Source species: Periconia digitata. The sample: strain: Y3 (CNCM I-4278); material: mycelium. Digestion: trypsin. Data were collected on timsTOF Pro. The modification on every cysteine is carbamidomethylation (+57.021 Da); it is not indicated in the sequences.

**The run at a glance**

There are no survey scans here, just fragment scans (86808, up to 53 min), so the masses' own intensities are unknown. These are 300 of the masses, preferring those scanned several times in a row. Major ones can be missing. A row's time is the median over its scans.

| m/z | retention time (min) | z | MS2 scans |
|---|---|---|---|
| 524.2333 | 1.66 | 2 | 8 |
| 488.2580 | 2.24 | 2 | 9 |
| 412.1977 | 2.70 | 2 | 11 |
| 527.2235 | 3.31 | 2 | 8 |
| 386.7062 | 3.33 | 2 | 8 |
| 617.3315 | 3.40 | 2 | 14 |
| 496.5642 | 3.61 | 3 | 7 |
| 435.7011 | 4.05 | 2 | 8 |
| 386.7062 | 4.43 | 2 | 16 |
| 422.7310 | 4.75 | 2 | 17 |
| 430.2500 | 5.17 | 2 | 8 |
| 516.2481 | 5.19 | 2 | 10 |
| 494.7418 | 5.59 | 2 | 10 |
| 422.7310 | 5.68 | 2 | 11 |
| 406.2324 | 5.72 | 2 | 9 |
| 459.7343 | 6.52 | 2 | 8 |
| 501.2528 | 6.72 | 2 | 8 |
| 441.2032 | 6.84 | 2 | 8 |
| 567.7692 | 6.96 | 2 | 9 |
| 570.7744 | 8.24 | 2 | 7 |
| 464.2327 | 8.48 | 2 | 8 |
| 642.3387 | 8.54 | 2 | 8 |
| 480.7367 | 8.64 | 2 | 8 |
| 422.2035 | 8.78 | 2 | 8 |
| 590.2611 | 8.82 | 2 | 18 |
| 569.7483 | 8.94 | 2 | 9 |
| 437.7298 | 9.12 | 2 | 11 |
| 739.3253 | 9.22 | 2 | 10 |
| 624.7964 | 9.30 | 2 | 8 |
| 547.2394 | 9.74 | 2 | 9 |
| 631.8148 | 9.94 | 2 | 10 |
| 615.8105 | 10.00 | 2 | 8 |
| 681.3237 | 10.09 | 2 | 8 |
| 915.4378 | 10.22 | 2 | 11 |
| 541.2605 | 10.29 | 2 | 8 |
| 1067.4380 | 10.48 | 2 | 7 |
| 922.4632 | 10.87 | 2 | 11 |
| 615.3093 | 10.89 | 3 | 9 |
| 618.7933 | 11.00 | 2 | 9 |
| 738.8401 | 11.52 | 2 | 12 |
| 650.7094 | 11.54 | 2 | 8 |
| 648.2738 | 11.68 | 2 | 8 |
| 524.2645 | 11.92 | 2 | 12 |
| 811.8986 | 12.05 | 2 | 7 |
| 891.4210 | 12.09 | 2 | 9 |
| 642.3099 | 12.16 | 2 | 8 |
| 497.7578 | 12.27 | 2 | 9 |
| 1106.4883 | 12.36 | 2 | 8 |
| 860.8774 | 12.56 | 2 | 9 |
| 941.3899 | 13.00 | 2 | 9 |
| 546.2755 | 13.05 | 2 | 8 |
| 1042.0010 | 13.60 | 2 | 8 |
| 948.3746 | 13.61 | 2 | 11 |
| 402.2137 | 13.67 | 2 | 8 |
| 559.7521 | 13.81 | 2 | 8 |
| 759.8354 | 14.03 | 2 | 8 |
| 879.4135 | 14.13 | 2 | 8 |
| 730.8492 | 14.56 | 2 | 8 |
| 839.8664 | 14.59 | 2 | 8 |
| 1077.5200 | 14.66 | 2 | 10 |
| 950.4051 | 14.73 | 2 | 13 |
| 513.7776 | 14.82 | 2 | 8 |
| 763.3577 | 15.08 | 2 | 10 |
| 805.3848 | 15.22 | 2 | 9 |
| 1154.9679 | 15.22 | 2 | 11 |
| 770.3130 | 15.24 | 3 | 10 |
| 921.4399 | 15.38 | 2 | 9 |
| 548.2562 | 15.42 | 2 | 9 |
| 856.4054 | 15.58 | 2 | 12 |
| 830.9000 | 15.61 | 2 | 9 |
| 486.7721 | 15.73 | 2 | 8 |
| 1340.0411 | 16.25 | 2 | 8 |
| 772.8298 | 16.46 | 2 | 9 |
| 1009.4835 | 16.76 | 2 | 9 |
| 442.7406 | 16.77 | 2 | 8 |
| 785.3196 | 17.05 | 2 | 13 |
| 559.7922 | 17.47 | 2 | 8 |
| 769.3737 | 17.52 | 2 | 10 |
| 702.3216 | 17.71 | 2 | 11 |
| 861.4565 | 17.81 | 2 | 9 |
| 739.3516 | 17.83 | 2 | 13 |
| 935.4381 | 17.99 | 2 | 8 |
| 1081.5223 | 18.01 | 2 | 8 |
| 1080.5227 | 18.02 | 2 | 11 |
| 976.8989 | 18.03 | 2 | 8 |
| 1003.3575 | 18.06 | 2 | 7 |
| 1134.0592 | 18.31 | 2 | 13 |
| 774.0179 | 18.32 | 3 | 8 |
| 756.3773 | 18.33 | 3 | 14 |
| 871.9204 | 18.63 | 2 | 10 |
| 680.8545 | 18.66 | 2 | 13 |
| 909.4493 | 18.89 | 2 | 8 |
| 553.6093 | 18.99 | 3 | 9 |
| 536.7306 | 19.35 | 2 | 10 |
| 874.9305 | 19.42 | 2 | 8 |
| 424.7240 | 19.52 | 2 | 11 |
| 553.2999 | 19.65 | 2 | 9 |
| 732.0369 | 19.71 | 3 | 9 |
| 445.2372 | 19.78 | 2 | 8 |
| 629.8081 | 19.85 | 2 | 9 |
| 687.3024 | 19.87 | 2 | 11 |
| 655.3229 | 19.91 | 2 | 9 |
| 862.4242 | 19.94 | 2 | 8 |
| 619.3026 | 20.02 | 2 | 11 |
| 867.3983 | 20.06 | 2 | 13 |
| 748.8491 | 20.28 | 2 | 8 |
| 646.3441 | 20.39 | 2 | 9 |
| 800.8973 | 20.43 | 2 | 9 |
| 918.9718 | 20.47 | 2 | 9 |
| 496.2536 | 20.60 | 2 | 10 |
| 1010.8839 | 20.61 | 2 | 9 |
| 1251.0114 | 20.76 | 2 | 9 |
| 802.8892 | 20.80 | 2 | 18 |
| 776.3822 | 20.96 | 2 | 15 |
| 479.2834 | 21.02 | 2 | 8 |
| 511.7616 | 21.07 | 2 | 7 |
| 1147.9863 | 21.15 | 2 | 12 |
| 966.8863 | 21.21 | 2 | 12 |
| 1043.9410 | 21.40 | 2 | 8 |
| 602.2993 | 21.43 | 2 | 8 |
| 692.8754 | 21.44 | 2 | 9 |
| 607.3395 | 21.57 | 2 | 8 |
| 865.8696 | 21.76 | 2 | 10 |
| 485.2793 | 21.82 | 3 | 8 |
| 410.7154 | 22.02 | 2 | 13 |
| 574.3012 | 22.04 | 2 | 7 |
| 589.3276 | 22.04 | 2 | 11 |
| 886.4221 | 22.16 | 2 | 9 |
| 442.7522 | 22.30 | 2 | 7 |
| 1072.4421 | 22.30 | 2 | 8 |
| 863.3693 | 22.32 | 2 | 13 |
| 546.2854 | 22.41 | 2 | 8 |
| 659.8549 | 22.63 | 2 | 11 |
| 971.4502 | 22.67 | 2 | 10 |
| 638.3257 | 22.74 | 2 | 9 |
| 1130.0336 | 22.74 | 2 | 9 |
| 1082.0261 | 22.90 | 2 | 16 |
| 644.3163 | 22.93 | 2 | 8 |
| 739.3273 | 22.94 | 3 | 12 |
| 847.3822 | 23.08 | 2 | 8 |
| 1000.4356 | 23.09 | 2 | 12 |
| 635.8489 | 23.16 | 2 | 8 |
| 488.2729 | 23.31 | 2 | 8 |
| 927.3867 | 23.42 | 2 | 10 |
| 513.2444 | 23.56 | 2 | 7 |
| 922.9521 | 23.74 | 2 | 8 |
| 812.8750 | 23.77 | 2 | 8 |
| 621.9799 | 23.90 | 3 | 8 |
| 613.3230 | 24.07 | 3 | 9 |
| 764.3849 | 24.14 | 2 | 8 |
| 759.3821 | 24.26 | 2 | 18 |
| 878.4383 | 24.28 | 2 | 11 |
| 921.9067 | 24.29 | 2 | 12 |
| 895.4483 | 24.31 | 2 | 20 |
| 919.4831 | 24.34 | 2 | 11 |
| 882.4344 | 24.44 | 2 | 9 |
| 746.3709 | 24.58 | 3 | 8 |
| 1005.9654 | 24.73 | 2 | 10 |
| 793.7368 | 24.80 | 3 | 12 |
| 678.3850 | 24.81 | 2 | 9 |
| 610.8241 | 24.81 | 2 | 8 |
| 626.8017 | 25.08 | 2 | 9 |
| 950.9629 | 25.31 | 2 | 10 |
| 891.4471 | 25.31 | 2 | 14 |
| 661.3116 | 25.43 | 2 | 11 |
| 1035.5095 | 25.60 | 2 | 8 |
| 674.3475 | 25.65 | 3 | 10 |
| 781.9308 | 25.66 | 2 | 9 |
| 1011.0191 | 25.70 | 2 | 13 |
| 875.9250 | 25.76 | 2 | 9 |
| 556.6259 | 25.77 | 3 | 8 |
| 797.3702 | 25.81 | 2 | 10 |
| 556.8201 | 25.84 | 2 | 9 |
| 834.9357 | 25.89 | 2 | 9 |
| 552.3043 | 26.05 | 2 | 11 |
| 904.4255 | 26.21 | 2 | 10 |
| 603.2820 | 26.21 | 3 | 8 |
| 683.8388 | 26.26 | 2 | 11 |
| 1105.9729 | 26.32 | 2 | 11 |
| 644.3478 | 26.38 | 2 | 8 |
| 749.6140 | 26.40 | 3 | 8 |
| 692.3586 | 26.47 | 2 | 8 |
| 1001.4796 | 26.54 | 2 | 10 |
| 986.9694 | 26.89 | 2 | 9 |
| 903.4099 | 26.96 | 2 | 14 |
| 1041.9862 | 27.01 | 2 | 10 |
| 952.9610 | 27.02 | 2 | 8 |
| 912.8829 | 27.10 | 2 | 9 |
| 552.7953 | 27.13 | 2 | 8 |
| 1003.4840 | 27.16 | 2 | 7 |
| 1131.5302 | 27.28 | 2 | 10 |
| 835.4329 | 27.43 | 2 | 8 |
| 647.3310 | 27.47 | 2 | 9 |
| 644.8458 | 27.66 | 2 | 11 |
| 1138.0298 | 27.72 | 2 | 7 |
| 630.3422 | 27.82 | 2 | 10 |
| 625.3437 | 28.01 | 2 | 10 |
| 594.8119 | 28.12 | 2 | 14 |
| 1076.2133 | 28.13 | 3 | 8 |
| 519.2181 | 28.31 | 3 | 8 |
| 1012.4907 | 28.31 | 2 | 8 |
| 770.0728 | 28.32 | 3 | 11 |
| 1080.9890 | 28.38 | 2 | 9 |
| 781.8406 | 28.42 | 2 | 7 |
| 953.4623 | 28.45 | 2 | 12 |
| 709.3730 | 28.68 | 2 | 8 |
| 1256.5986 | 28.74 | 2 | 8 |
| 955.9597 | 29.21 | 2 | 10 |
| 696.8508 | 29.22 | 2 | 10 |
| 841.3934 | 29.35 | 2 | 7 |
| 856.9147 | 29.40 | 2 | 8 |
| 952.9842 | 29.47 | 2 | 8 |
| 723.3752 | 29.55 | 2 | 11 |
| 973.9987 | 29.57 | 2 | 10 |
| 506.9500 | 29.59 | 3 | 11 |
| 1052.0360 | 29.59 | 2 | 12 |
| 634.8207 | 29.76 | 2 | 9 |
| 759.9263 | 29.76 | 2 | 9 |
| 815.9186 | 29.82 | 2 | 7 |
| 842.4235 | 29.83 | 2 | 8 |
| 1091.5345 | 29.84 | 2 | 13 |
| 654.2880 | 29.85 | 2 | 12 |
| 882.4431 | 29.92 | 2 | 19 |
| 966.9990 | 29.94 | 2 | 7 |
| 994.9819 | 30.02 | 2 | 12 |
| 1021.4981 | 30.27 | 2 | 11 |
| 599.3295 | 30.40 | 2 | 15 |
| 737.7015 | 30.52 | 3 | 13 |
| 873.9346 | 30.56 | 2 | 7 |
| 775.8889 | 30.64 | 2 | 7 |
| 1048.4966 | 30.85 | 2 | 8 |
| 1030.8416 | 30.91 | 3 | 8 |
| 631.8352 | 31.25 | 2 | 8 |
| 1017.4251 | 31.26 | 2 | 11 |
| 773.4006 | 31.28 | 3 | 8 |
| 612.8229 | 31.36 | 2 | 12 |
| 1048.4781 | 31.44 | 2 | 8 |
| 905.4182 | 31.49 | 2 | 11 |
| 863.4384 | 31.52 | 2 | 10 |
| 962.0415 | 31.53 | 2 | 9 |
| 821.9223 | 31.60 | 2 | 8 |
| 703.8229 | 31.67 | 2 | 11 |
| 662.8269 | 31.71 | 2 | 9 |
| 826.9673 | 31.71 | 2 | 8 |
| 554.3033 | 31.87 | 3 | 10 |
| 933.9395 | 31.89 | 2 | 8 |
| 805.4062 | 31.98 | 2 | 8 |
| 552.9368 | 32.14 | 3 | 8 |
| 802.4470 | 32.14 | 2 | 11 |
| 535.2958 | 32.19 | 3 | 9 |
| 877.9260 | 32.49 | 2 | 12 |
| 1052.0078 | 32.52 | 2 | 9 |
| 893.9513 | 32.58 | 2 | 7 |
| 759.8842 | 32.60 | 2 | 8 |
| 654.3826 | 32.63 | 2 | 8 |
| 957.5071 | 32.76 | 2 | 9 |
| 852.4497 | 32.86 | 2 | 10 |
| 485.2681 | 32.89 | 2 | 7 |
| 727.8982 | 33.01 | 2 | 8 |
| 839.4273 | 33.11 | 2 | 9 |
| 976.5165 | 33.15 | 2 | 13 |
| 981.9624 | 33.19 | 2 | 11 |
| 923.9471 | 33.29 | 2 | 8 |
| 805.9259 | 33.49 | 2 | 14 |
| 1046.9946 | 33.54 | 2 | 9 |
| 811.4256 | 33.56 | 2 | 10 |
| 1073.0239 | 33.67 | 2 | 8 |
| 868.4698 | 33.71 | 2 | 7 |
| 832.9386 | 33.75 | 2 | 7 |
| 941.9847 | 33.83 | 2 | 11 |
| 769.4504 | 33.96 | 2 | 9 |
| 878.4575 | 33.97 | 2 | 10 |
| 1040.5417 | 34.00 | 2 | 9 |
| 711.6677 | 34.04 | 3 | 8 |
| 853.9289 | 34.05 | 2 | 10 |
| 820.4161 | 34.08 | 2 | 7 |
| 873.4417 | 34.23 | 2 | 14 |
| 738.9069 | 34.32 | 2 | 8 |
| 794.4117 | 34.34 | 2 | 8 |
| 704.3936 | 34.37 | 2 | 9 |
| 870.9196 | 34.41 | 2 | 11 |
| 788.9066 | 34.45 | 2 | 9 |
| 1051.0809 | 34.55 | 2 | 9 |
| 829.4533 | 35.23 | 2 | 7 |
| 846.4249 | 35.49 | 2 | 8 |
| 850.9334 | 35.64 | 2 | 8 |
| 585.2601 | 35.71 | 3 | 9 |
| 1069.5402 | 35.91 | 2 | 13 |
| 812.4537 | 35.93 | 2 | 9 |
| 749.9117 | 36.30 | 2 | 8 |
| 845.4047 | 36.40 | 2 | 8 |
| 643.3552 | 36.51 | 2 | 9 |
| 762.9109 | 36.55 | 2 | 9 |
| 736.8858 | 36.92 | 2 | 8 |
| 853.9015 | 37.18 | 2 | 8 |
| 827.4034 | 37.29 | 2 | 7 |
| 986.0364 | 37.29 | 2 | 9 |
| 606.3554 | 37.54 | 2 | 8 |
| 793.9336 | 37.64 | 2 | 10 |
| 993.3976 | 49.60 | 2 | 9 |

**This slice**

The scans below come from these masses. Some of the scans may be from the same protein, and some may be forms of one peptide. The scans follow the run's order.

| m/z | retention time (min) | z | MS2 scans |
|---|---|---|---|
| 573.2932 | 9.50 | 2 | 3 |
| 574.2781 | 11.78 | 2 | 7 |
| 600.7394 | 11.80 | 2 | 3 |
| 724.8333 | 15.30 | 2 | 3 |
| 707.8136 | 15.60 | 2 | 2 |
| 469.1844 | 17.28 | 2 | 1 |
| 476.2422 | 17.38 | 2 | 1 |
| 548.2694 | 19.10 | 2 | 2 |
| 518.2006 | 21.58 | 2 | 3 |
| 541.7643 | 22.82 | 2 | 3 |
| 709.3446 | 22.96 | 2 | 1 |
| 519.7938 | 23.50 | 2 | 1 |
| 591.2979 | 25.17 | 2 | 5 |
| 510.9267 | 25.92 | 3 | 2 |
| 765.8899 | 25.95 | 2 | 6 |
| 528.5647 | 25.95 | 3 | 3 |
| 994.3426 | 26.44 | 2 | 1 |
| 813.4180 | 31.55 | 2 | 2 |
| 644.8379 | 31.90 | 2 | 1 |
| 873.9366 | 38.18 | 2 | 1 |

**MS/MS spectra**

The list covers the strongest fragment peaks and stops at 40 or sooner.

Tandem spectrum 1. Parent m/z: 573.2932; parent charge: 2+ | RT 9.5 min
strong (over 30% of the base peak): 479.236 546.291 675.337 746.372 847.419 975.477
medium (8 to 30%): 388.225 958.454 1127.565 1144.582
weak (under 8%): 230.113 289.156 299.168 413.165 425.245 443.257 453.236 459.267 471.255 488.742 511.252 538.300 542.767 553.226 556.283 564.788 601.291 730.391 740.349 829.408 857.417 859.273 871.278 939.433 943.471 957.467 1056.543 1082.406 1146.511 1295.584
What each peak is: 230.113 (internal-QT), 289.156 (y2), 299.168 (b3), 388.225 (y3), 443.257 (a5), 453.236 (b5-H2O), 459.267 (y4), 471.255 (b5), 479.236 (y9-H2O 2+), 546.291 (y5), 564.788 (precursor-NH3 2+), 675.337 (y6), 740.349 (b8-H2O), 746.372 (y7), 829.408 (y8-H2O), 847.419 (y8), 857.417 (b9), 957.467 (y9-H2O), 958.454 (y9-NH3), 975.477 (y9), 1056.543 (y10-H2O)
Top hit: AVQTAESAVNR
How sure: secure, 99%

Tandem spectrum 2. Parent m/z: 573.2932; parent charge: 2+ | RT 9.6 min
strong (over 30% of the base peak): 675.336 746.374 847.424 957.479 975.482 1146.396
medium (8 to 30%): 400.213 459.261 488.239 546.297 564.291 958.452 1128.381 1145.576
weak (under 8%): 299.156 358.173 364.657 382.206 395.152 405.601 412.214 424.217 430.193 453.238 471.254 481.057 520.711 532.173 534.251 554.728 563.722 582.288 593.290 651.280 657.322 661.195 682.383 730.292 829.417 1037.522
The same precursor as scan 1 and at about the same time. Recurring here: scan 1's b5, y4, y5, y6, y7, y8 and y9.
What each peak is: 382.206 (b4-H2O), 400.213 (b4), 424.217 (y8 2+), 430.193 (internal-QTAE), 453.238 (b5-H2O), 459.261 (y4), 471.254 (b5), 488.239 (y9 2+), 546.297 (y5), 564.291 (precursor-H2O 2+), 582.288 (b6-H2O), 657.322 (y6-H2O), 675.336 (y6), 746.374 (y7), 829.417 (y8-H2O), 847.424 (y8), 957.479 (y9-H2O), 958.452 (y9-NH3), 975.482 (y9)
Top hit: AVQTAESAVNR
How sure: secure, 99%

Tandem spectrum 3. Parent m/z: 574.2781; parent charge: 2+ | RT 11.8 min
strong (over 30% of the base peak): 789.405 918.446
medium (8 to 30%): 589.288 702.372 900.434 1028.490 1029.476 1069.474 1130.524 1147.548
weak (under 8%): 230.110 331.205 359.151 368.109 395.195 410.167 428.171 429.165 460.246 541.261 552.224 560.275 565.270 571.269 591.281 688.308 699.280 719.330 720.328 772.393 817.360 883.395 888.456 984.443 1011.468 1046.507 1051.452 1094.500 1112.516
What each peak is: 230.110 (b2), 331.205 (y3), 359.151 (b3), 428.171 (b4-H2O), 429.165 (b4-NH3), 460.246 (y4), 541.261 (b5-H2O), 565.270 (precursor-H2O 2+), 571.269 (y5-H2O), 589.288 (y5), 688.308 (b6), 702.372 (y6), 789.405 (y7), 817.360 (b7), 900.434 (y8-H2O), 918.446 (y8), 1028.490 (y9-H2O), 1029.476 (y9-NH3), 1046.507 (y9), 1147.548 (precursor)
Top hit: TQESLEEGVR
How sure: secure, 99%

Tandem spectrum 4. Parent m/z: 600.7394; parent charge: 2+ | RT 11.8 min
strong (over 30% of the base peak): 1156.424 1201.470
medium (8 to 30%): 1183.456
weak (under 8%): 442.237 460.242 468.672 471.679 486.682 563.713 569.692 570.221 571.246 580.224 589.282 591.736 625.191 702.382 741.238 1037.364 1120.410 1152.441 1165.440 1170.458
What each peak is: 442.237 (y4-H2O), 591.736 (precursor-H2O 2+), 702.382 (y6), 741.238 (b6)
Top hit: TQESLEEGVR + an iron(III) ion in place of three protons (+52.911 Da) (site open)
How sure: uncertain, 40%

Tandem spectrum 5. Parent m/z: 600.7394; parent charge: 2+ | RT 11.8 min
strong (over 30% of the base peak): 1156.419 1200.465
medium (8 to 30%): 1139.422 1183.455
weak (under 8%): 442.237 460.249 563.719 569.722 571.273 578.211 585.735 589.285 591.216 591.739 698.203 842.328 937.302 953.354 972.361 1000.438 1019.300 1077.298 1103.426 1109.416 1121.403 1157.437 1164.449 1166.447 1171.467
What each peak is: 442.237 (y4-H2O), 460.249 (y4), 571.273 (y5-H2O), 589.285 (y5), 591.739 (precursor-H2O 2+), 953.354 (y8-H2O), 1200.465 (precursor)
Top hit: TQESLEEGVR, carrying an iron(III) ion in place of three protons (+52.911 Da) at an undetermined site
How sure: uncertain, 40%

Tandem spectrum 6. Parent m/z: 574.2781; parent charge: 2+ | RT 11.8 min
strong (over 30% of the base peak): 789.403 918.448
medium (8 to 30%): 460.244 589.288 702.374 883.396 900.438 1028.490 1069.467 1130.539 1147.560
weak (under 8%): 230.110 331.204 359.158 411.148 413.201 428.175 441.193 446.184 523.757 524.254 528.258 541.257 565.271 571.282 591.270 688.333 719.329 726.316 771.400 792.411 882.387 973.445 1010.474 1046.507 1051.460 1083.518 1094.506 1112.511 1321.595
Same precursor as scan 3 and at about the same time. Recurring here: that scan's b3, y3, y4, y5, y6, y7, y8 and y9.
What each peak is: 230.110 (b2), 331.204 (y3), 359.158 (b3), 428.175 (b4-H2O), 446.184 (b4), 460.244 (y4), 523.757 (y9 2+), 541.257 (b5-H2O), 565.271 (precursor-H2O 2+), 571.282 (y5-H2O), 589.288 (y5), 702.374 (y6), 771.400 (y7-H2O), 789.403 (y7), 900.438 (y8-H2O), 918.448 (y8), 973.445 (b9), 1028.490 (y9-H2O), 1046.507 (y9)
Top hit: TQESLEEGVR
How sure: secure, 99%

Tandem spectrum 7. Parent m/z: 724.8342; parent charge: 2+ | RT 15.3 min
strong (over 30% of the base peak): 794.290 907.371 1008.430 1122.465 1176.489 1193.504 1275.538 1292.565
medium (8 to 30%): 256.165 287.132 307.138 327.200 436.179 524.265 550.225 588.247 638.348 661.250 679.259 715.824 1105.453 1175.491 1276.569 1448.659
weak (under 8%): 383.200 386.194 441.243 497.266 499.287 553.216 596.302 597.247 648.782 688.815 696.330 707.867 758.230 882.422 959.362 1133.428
What each peak is: 256.165 (b3), 287.132 (internal-ANT), 307.138 (y2), 327.200 (b4), 436.179 (y3), 441.243 (b5), 550.225 (y4), 553.216 (y9-NH3 2+), 588.247 (y10-H2O 2+), 597.247 (y10 2+), 638.348 (b7-NH3), 661.250 (y5-H2O), 679.259 (y5), 696.330 (y12 2+), 715.824 (precursor-H2O 2+), 794.290 (y6), 882.422 (b9-NH3), 907.371 (y7), 1008.430 (y8), 1105.453 (y9-NH3), 1122.465 (y9), 1175.491 (y10-H2O), 1176.489 (y10-NH3), 1193.504 (y10), 1275.538 (y11-NH3), 1292.565 (y11), 1448.659 (precursor)
Top hit: GVVANTLDENECK
How sure: secure, 99%

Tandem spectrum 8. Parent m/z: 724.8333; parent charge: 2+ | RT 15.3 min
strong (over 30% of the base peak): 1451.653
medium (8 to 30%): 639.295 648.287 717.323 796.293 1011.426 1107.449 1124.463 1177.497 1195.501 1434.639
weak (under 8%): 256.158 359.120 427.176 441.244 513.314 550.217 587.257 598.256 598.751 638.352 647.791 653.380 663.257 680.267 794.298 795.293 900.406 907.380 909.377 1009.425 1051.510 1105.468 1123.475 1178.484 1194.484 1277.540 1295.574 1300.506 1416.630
Same precursor as scan 7 and at about the same time. The peaks in common include that scan's b5, y6 and y7.
What each peak is: 441.244 (b5), 638.352 (b7-NH3), 794.298 (y6), 907.380 (y7), 1105.468 (y9-NH3)
Top hit: GVVANTLDENECK
How sure: probable, 90%

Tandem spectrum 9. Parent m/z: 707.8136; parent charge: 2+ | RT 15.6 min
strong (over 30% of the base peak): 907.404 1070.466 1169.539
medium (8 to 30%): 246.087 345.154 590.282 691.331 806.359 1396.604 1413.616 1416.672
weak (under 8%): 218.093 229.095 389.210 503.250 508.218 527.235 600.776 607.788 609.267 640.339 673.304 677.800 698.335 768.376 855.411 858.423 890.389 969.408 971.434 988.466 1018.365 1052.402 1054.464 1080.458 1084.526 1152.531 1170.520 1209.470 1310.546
What each peak is: 218.093 (a2), 246.087 (b2), 345.154 (b3), 389.210 (y3), 503.250 (y4), 508.218 (b4), 590.282 (y5), 609.267 (b5), 691.331 (y6), 806.359 (y7), 890.389 (y8-NH3), 907.404 (y8), 1070.466 (y9), 1169.539 (y10)
Top hit: NMVYTDTSNVDR
How sure: secure, 99%

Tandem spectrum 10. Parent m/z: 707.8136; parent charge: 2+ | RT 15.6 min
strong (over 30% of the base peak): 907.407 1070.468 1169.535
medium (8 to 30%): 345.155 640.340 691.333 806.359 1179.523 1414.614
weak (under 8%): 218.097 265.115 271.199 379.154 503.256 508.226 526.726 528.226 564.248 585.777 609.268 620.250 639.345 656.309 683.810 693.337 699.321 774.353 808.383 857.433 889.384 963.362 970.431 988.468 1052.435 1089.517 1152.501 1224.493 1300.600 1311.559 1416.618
The same precursor as scan 9 and at about the same time. The peaks in common include that scan's b4, b5, y4, y6, y7, y8, y9 and y10.
What each peak is: 218.097 (a2), 265.115 (internal-YT), 345.155 (b3), 503.256 (y4), 508.226 (b4), 526.726 (y9-H2O 2+), 609.268 (b5), 691.333 (y6), 806.359 (y7), 907.407 (y8), 1070.468 (y9), 1152.501 (y10-NH3), 1169.535 (y10), 1414.614 (precursor)
Top hit: NMVYTDTSNVDR
How sure: secure, 99%

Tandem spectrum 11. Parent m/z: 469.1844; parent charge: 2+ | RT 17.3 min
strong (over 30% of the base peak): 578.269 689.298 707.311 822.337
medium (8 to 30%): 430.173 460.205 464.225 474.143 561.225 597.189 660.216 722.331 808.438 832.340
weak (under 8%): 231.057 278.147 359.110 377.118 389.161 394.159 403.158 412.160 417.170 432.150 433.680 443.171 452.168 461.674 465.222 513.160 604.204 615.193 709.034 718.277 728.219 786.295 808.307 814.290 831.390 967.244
What each peak is: 231.057 (b2), 278.147 (y2), 403.158 (y6-NH3 2+), 464.225 (y3), 474.143 (b4), 578.269 (y4), 660.216 (b5), 689.298 (y5-H2O), 707.311 (y5), 822.337 (y6)
Top hit: DDENWMK
How sure: secure, 99%

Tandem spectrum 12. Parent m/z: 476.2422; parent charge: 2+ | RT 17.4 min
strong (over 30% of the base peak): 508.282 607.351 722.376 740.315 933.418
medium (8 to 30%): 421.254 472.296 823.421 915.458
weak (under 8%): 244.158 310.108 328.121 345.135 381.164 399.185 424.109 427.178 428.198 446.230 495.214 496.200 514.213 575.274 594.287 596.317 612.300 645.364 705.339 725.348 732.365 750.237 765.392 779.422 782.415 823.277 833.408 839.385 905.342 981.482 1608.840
What each peak is: 345.135 (b3), 421.254 (y3), 427.178 (b4-NH3), 508.282 (y4), 514.213 (b5-NH3), 607.351 (y5), 722.376 (y6), 823.421 (y7)
Top hit: QTDVSVFR
How sure: secure, 99%

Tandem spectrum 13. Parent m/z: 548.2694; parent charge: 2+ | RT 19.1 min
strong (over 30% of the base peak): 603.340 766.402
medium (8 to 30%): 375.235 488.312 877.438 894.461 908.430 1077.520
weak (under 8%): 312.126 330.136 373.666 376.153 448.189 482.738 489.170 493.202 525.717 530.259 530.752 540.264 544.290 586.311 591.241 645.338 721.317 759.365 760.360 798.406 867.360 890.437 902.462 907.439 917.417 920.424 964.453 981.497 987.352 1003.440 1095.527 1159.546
What each peak is: 312.126 (b4-H2O), 330.136 (b4), 375.235 (y3), 482.738 (y8-NH3 2+), 488.312 (y4), 493.202 (b5), 586.311 (y5-NH3), 603.340 (y5), 721.317 (b7), 766.402 (y6), 877.438 (y7-NH3), 894.461 (y7), 964.453 (y8-NH3), 981.497 (y8), 1095.527 (precursor)
Top hit: GGSQYDLSIR
How sure: secure, 99%

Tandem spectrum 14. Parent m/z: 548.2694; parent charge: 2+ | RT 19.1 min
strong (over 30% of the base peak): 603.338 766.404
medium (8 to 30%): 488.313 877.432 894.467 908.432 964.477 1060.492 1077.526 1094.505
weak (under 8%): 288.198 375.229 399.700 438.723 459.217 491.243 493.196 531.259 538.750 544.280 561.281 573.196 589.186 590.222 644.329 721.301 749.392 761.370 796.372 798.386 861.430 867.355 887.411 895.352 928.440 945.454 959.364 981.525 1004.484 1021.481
Same precursor as scan 13 and at about the same time. Shared peaks include that scan's b5, b7, y3, y4, y5, y6 and y7.
What each peak is: 288.198 (y2), 375.229 (y3), 438.723 (y7-H2O 2+), 488.313 (y4), 491.243 (y8 2+), 493.196 (b5), 603.338 (y5), 721.301 (b7), 766.404 (y6), 877.432 (y7-NH3), 894.467 (y7), 1021.481 (y9-NH3)
Top hit: GGSQYDLSIR
How sure: secure, 99%

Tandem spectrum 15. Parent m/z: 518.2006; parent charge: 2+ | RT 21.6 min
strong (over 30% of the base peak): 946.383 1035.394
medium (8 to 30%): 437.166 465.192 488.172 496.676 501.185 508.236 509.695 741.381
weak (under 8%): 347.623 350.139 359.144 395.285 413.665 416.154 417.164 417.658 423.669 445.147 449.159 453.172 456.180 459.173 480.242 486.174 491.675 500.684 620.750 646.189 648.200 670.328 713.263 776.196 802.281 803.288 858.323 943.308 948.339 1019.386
What each peak is: none made
Top hit: no peptide assigned

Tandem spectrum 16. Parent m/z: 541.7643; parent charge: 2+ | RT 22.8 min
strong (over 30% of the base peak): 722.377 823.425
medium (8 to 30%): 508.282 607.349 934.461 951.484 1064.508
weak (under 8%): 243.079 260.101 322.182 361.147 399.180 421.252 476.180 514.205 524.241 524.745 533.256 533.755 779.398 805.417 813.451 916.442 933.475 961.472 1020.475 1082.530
Against scan 12, the neutral mass is about 131.04 Da heavier. Shared peaks include that scan's y3, y4, y5, y6 and y7. Moved by the same mass: that scan's b3 to 476.180 (b4 here).
What each peak is: 243.079 (b2-NH3), 260.101 (b2), 322.182 (y2), 361.147 (b3), 421.252 (y3), 476.180 (b4), 508.282 (y4), 533.256 (precursor-NH3 2+), 607.349 (y5), 722.377 (y6), 805.417 (y7-H2O), 823.425 (y7), 933.475 (y8-H2O), 934.461 (y8-NH3), 951.484 (y8)
Top hit: MQTDVSVFR
How sure: secure, 99%

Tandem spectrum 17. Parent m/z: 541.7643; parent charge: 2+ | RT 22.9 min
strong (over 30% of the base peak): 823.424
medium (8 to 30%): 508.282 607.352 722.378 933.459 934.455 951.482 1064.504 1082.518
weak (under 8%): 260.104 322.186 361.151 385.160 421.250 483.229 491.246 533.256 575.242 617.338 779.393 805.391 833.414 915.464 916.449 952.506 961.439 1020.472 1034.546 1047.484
The same precursor as scan 16 and at about the same time. Recurring here: that scan's b3, y2, y3, y4, y5, y6, y7 and y8.
What each peak is: 260.104 (b2), 322.186 (y2), 361.151 (b3), 421.250 (y3), 508.282 (y4), 533.256 (precursor-NH3 2+), 575.242 (b5), 607.352 (y5), 722.378 (y6), 823.424 (y7), 934.455 (y8-NH3), 951.482 (y8), 1082.518 (precursor)
Top hit: MQTDVSVFR
How sure: secure, 99%

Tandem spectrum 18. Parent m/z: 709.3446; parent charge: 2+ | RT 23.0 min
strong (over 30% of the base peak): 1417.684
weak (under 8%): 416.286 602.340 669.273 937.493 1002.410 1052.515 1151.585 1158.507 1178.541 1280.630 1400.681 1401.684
What each peak is: 416.286 (y4), 602.340 (y6), 669.273 (b6), 937.493 (y9), 1002.410 (b9), 1052.515 (y10), 1151.585 (y11), 1158.507 (b11), 1280.630 (y12), 1417.684 (precursor)
Top hit: HEVDSTFADVGIK
How sure: probable, 90%

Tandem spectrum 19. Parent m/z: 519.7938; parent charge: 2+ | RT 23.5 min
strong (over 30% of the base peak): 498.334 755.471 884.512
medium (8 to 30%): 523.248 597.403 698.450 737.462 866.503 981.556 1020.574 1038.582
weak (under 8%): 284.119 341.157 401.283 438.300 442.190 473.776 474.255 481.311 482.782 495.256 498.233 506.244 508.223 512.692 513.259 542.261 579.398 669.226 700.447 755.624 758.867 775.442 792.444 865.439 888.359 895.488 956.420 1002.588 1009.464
What each peak is: 284.119 (b3), 401.283 (y3), 442.190 (b5), 481.311 (y4-NH3), 498.334 (y4), 523.248 (b6-H2O), 597.403 (y5), 698.450 (y6), 737.462 (y7-H2O), 755.471 (y7), 866.503 (y8-H2O), 884.512 (y8), 981.556 (y9), 1038.582 (precursor)
Top hit: GPEGTVPILR
How sure: secure, 99%

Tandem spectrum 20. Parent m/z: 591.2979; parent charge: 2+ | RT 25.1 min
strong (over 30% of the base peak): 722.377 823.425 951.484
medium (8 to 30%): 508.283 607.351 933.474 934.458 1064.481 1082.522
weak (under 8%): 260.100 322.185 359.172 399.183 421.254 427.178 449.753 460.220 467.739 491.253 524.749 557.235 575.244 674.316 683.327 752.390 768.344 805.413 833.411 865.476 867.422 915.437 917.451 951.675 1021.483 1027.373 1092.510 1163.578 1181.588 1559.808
Against scan 16, the neutral mass is about 99.07 Da heavier. The peaks in common include that scan's y2, y3, y4, y5, y6, y7 and y8. Moved by the same mass: that scan's b2 to 359.172 (b3 here), b3 to 460.220 (b4 here), b4 to 575.244 (b5 here).
What each peak is: 322.185 (y2), 359.172 (b3), 421.254 (y3), 460.220 (b4), 491.253 (y4-NH3), 508.283 (y4), 557.235 (b5-H2O), 575.244 (b5), 607.351 (y5), 674.316 (b6), 722.377 (y6), 805.413 (y7-H2O), 823.425 (y7), 933.474 (y8-H2O), 934.458 (y8-NH3), 951.484 (y8), 1082.522 (y9), 1181.588 (precursor)
Top hit: VMQTDVSVFR
How sure: secure, 99%

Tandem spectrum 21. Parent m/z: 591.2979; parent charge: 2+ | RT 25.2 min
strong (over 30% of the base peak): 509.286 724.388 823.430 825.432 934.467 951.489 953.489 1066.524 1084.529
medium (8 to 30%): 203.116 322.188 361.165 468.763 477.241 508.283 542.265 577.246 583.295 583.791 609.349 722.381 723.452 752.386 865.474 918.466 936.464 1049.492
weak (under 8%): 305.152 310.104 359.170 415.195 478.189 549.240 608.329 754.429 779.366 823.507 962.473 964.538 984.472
The same precursor as scan 20 and at about the same time. Shared peaks include that scan's b3, y2, y4, y6, y7 and y8.
What each peak is: 322.188 (y2), 359.170 (b3), 508.283 (y4), 722.381 (y6), 823.430 (y7), 934.467 (y8-NH3), 951.489 (y8)
Top hit: VMQTDVSVFR
How sure: secure, 99%

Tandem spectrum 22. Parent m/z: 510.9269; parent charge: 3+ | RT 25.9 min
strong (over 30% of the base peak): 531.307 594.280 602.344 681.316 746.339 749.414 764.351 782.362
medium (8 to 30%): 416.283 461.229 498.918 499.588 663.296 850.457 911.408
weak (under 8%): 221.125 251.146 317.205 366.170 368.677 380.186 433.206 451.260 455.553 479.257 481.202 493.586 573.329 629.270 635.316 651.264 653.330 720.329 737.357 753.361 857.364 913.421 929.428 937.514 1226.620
Relative to scan 18, the neutral mass is about 113.08 Da heavier. Shared peaks include that scan's y4 and y6. Shifted by that mass: scan 18's b6 to 782.362 (b7 here).
What each peak is: 251.146 (b2), 380.186 (b3), 416.283 (y4), 433.206 (internal-FADV), 451.260 (a4), 479.257 (b4), 481.202 (internal-HEVD), 531.307 (y5), 594.280 (b5), 602.344 (y6), 663.296 (b6-H2O), 681.316 (b6), 749.414 (y7), 764.351 (b7-H2O), 782.362 (b7), 850.457 (y8), 911.408 (b8-H2O), 929.428 (b8)
Top hit: IHEVDSTFADVGIK
How sure: secure, 99%

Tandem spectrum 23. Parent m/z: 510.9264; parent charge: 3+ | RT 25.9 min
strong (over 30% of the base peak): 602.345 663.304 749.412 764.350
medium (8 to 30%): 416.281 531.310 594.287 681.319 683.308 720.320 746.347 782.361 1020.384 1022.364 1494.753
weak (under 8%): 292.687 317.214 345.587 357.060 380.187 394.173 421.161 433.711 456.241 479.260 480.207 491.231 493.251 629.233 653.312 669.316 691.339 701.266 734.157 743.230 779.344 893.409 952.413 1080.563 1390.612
Same precursor as scan 22 and at about the same time. Shared peaks include that scan's b4, b5, b6, b7, y4, y5, y6 and y7.
What each peak is: 317.214 (y3), 380.187 (b3), 416.281 (y4), 479.260 (b4), 531.310 (y5), 594.287 (b5), 602.345 (y6), 663.304 (b6-H2O), 681.319 (b6), 749.412 (y7), 764.350 (b7-H2O), 782.361 (b7)
Top hit: IHEVDSTFADVGIK
How sure: secure, 99%

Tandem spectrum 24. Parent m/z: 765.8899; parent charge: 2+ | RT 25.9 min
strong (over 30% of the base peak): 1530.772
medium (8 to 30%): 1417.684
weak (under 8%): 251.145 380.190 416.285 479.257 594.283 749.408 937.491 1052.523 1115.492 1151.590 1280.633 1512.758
The same neutral mass as scan 22, in a different charge state and at about the same time. Recurring here: scan 22's b2, b3, b4, b5, y4 and y7.
What each peak is: 251.145 (b2), 380.190 (b3), 416.285 (y4), 479.257 (b4), 594.283 (b5), 749.408 (y7), 937.491 (y9), 1052.523 (y10), 1115.492 (b10), 1151.590 (y11), 1280.633 (y12), 1417.684 (y13), 1530.772 (precursor)
Top hit: IHEVDSTFADVGIK
How sure: secure, 99%

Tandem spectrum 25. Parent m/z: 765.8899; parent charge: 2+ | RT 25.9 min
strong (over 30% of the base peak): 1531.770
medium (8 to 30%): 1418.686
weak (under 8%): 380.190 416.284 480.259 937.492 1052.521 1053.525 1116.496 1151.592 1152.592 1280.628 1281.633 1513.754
Same precursor as scan 24 and at about the same time. Shared peaks include scan 24's b3, y4, y9, y10, y11 and y12.
What each peak is: 380.190 (b3), 416.284 (y4), 937.492 (y9), 1052.521 (y10), 1151.592 (y11), 1280.628 (y12)
Top hit: IHEVDSTFADVGIK
How sure: probable, 90%

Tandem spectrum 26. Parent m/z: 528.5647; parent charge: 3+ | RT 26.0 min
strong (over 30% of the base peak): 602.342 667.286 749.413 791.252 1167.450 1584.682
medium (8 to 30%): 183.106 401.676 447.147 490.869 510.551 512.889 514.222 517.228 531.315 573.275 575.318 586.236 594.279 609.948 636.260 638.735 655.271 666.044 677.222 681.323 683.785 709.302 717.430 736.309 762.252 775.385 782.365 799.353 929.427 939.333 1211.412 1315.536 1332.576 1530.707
What each peak is: 401.676 (y7 2+), 594.279 (b5), 655.271 (y6), 667.286 (y12 2+), 681.323 (b6), 782.365 (b7), 929.427 (b8), 1315.536 (y12-H2O)
Top hit: IHEVDSTFADVGIK with an iron(III) ion in place of three protons (+52.911 Da) (unlocalised)
How sure: outside chance, 35%

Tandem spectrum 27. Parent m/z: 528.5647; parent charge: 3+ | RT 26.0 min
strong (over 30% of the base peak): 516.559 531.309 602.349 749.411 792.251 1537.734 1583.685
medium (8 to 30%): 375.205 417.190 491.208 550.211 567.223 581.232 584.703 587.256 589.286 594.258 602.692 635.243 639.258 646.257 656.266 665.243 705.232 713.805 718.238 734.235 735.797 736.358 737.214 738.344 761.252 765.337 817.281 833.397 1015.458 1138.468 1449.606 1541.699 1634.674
What each peak is: 375.205 (y7 2+), 531.309 (y5), 584.703 (b10 2+), 602.349 (y6), 734.235 (b6), 735.797 (y13 2+), 749.411 (y7), 1583.685 (precursor)
Top hit: IHEVDSTFADVGIK, carrying an iron(III) ion in place of three protons (+52.911 Da) at an undetermined site
How sure: uncertain, 40%

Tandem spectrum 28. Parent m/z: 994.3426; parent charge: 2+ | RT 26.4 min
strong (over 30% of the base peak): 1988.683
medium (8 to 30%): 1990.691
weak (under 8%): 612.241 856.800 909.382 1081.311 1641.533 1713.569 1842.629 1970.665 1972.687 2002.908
What each peak is: none made
Top hit: unidentified

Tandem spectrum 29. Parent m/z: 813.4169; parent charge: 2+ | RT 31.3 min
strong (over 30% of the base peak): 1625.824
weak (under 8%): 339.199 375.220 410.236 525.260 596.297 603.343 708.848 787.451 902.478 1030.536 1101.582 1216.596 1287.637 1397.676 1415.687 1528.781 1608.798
What each peak is: 339.199 (b3), 375.220 (y3), 410.236 (b4), 525.260 (b5), 596.297 (b6), 787.451 (y7), 902.478 (y8), 1030.536 (y10), 1101.582 (y11), 1216.596 (y12), 1287.637 (y13), 1397.676 (y14-H2O), 1415.687 (y14), 1528.781 (y15), 1625.824 (precursor)
Top hit: PIQADAGADALEVIDK
How sure: secure, 99%

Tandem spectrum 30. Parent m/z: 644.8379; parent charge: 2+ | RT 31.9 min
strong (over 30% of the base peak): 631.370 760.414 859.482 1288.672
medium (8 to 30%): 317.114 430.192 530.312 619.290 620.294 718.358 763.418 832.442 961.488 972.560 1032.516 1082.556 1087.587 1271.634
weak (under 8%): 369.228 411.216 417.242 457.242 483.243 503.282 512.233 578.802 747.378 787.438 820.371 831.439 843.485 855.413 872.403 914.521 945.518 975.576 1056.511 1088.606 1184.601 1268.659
What each peak is: 317.114 (b3), 417.242 (y3), 430.192 (b4), 512.233 (b5-NH3), 578.802 (y10-H2O 2+), 631.370 (y5), 760.414 (y6), 855.413 (b8-NH3), 859.482 (y7), 972.560 (y8), 1087.587 (y9), 1288.672 (precursor)
Top hit: NSDLVETLELR
How sure: secure, 99%

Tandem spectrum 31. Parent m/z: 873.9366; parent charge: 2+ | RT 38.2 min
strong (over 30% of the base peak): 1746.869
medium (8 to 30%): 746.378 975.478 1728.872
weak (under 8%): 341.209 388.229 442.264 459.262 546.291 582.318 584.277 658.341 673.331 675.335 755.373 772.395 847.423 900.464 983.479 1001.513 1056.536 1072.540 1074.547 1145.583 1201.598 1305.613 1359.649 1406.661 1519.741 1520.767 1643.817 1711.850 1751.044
Relative to scan 1, the neutral mass is about 601.29 Da heavier. The peaks in common include that scan's y3, y4, y5, y6, y7, y8 and y9. Moved by the same mass: that scan's b3 to 900.464 (b8 here), b5 to 1072.540 (b10 here).
What each peak is: 388.229 (y3), 442.264 (b4), 459.262 (y4), 546.291 (y5), 584.277 (b5-H2O), 673.331 (b6), 675.335 (y6), 746.378 (y7), 755.373 (b7-NH3), 772.395 (b7), 847.423 (y8), 900.464 (b8), 975.478 (y9), 983.479 (b9-H2O), 1001.513 (b9), 1056.536 (y10-H2O), 1072.540 (b10), 1074.547 (y10), 1145.583 (y11), 1305.613 (y12), 1359.649 (b13), 1406.661 (y13), 1519.741 (y14), 1746.869 (precursor)
Top hit: NLLTCAVQTAESAVNR
How sure: secure, 99%

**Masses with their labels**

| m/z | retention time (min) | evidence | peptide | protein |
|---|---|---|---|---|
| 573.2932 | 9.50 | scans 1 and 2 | AVQTAESAVNR | Succinate dehydrogenase [ubiquinone] flavoprotein subunit, mitochondrial (A0A9W4XH75) |
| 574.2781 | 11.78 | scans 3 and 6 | TQESLEEGVR | Succinate dehydrogenase [ubiquinone] flavoprotein subunit, mitochondrial (A0A9W4XH75) |
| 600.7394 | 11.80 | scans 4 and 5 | TQESLEEGVR + an iron(III) ion in place of three protons (+52.911 Da) (site open) (only a guess) | Succinate dehydrogenase [ubiquinone] flavoprotein subunit, mitochondrial (A0A9W4XH75), if the peptide is right |
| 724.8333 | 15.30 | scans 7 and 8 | GVVANTLDENECK | Succinate dehydrogenase [ubiquinone] flavoprotein subunit, mitochondrial (A0A9W4XH75) |
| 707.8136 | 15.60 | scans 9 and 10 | NMVYTDTSNVDR | Neprosin PEP catalytic domain-containing protein (A0A9W4UJ40) |
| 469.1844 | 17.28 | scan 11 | DDENWMK | Succinate dehydrogenase [ubiquinone] flavoprotein subunit, mitochondrial (A0A9W4XH75) |
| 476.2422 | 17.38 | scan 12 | QTDVSVFR | Succinate dehydrogenase [ubiquinone] flavoprotein subunit, mitochondrial (A0A9W4XH75) |
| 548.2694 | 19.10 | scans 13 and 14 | GGSQYDLSIR | Neprosin PEP catalytic domain-containing protein (A0A9W4UJ40) |
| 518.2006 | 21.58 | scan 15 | unassigned | - |
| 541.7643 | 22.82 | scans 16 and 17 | MQTDVSVFR | Succinate dehydrogenase [ubiquinone] flavoprotein subunit, mitochondrial (A0A9W4XH75) |
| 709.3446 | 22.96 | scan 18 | HEVDSTFADVGIK | Succinate dehydrogenase [ubiquinone] flavoprotein subunit, mitochondrial (A0A9W4XH75) |
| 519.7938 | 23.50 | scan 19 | GPEGTVPILR | Neprosin PEP catalytic domain-containing protein (A0A9W4UJ40) |
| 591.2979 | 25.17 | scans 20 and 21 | VMQTDVSVFR | Succinate dehydrogenase [ubiquinone] flavoprotein subunit, mitochondrial (A0A9W4XH75) |
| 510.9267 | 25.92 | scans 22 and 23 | IHEVDSTFADVGIK | Succinate dehydrogenase [ubiquinone] flavoprotein subunit, mitochondrial (A0A9W4XH75) |
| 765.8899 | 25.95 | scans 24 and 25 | IHEVDSTFADVGIK | Succinate dehydrogenase [ubiquinone] flavoprotein subunit, mitochondrial (A0A9W4XH75) |
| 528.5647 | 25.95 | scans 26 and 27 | IHEVDSTFADVGIK with an iron(III) ion in place of three protons (+52.911 Da); the site is not settled (only a guess) | Succinate dehydrogenase [ubiquinone] flavoprotein subunit, mitochondrial (A0A9W4XH75), if the peptide is right |
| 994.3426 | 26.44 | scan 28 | unassigned | - |
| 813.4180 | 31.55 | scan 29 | PIQADAGADALEVIDK | Succinate dehydrogenase [ubiquinone] flavoprotein subunit, mitochondrial (A0A9W4XH75) |
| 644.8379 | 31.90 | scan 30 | NSDLVETLELR | Succinate dehydrogenase [ubiquinone] flavoprotein subunit, mitochondrial (A0A9W4XH75) |
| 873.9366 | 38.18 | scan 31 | NLLTCAVQTAESAVNR | Succinate dehydrogenase [ubiquinone] flavoprotein subunit, mitochondrial (A0A9W4XH75) |

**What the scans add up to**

- Scans 1, 2, 3, 6, 7, 8, 11, 12, 16, 17, 18, 20, 21, 22, 23, 24, 25, 29, 30 and 31: 12 peptides of Succinate dehydrogenase [ubiquinone] flavoprotein subunit, mitochondrial (PDIGIT_LOCUS4577, A0A9W4XH75). These scans cover residues 552-567, 587-606, 608-621, 628-654, 670-676 and 695-707 of its 716 residues. Scans 4, 5, 26 and 27 may belong here too.
- Scans 9, 10, 13, 14 and 19: 3 peptides of Neprosin PEP catalytic domain-containing protein (PDIGIT_LOCUS10021, A0A9W4UJ40). These scans cover residues 81-90, 237-246 and 324-335 of its 380 residues.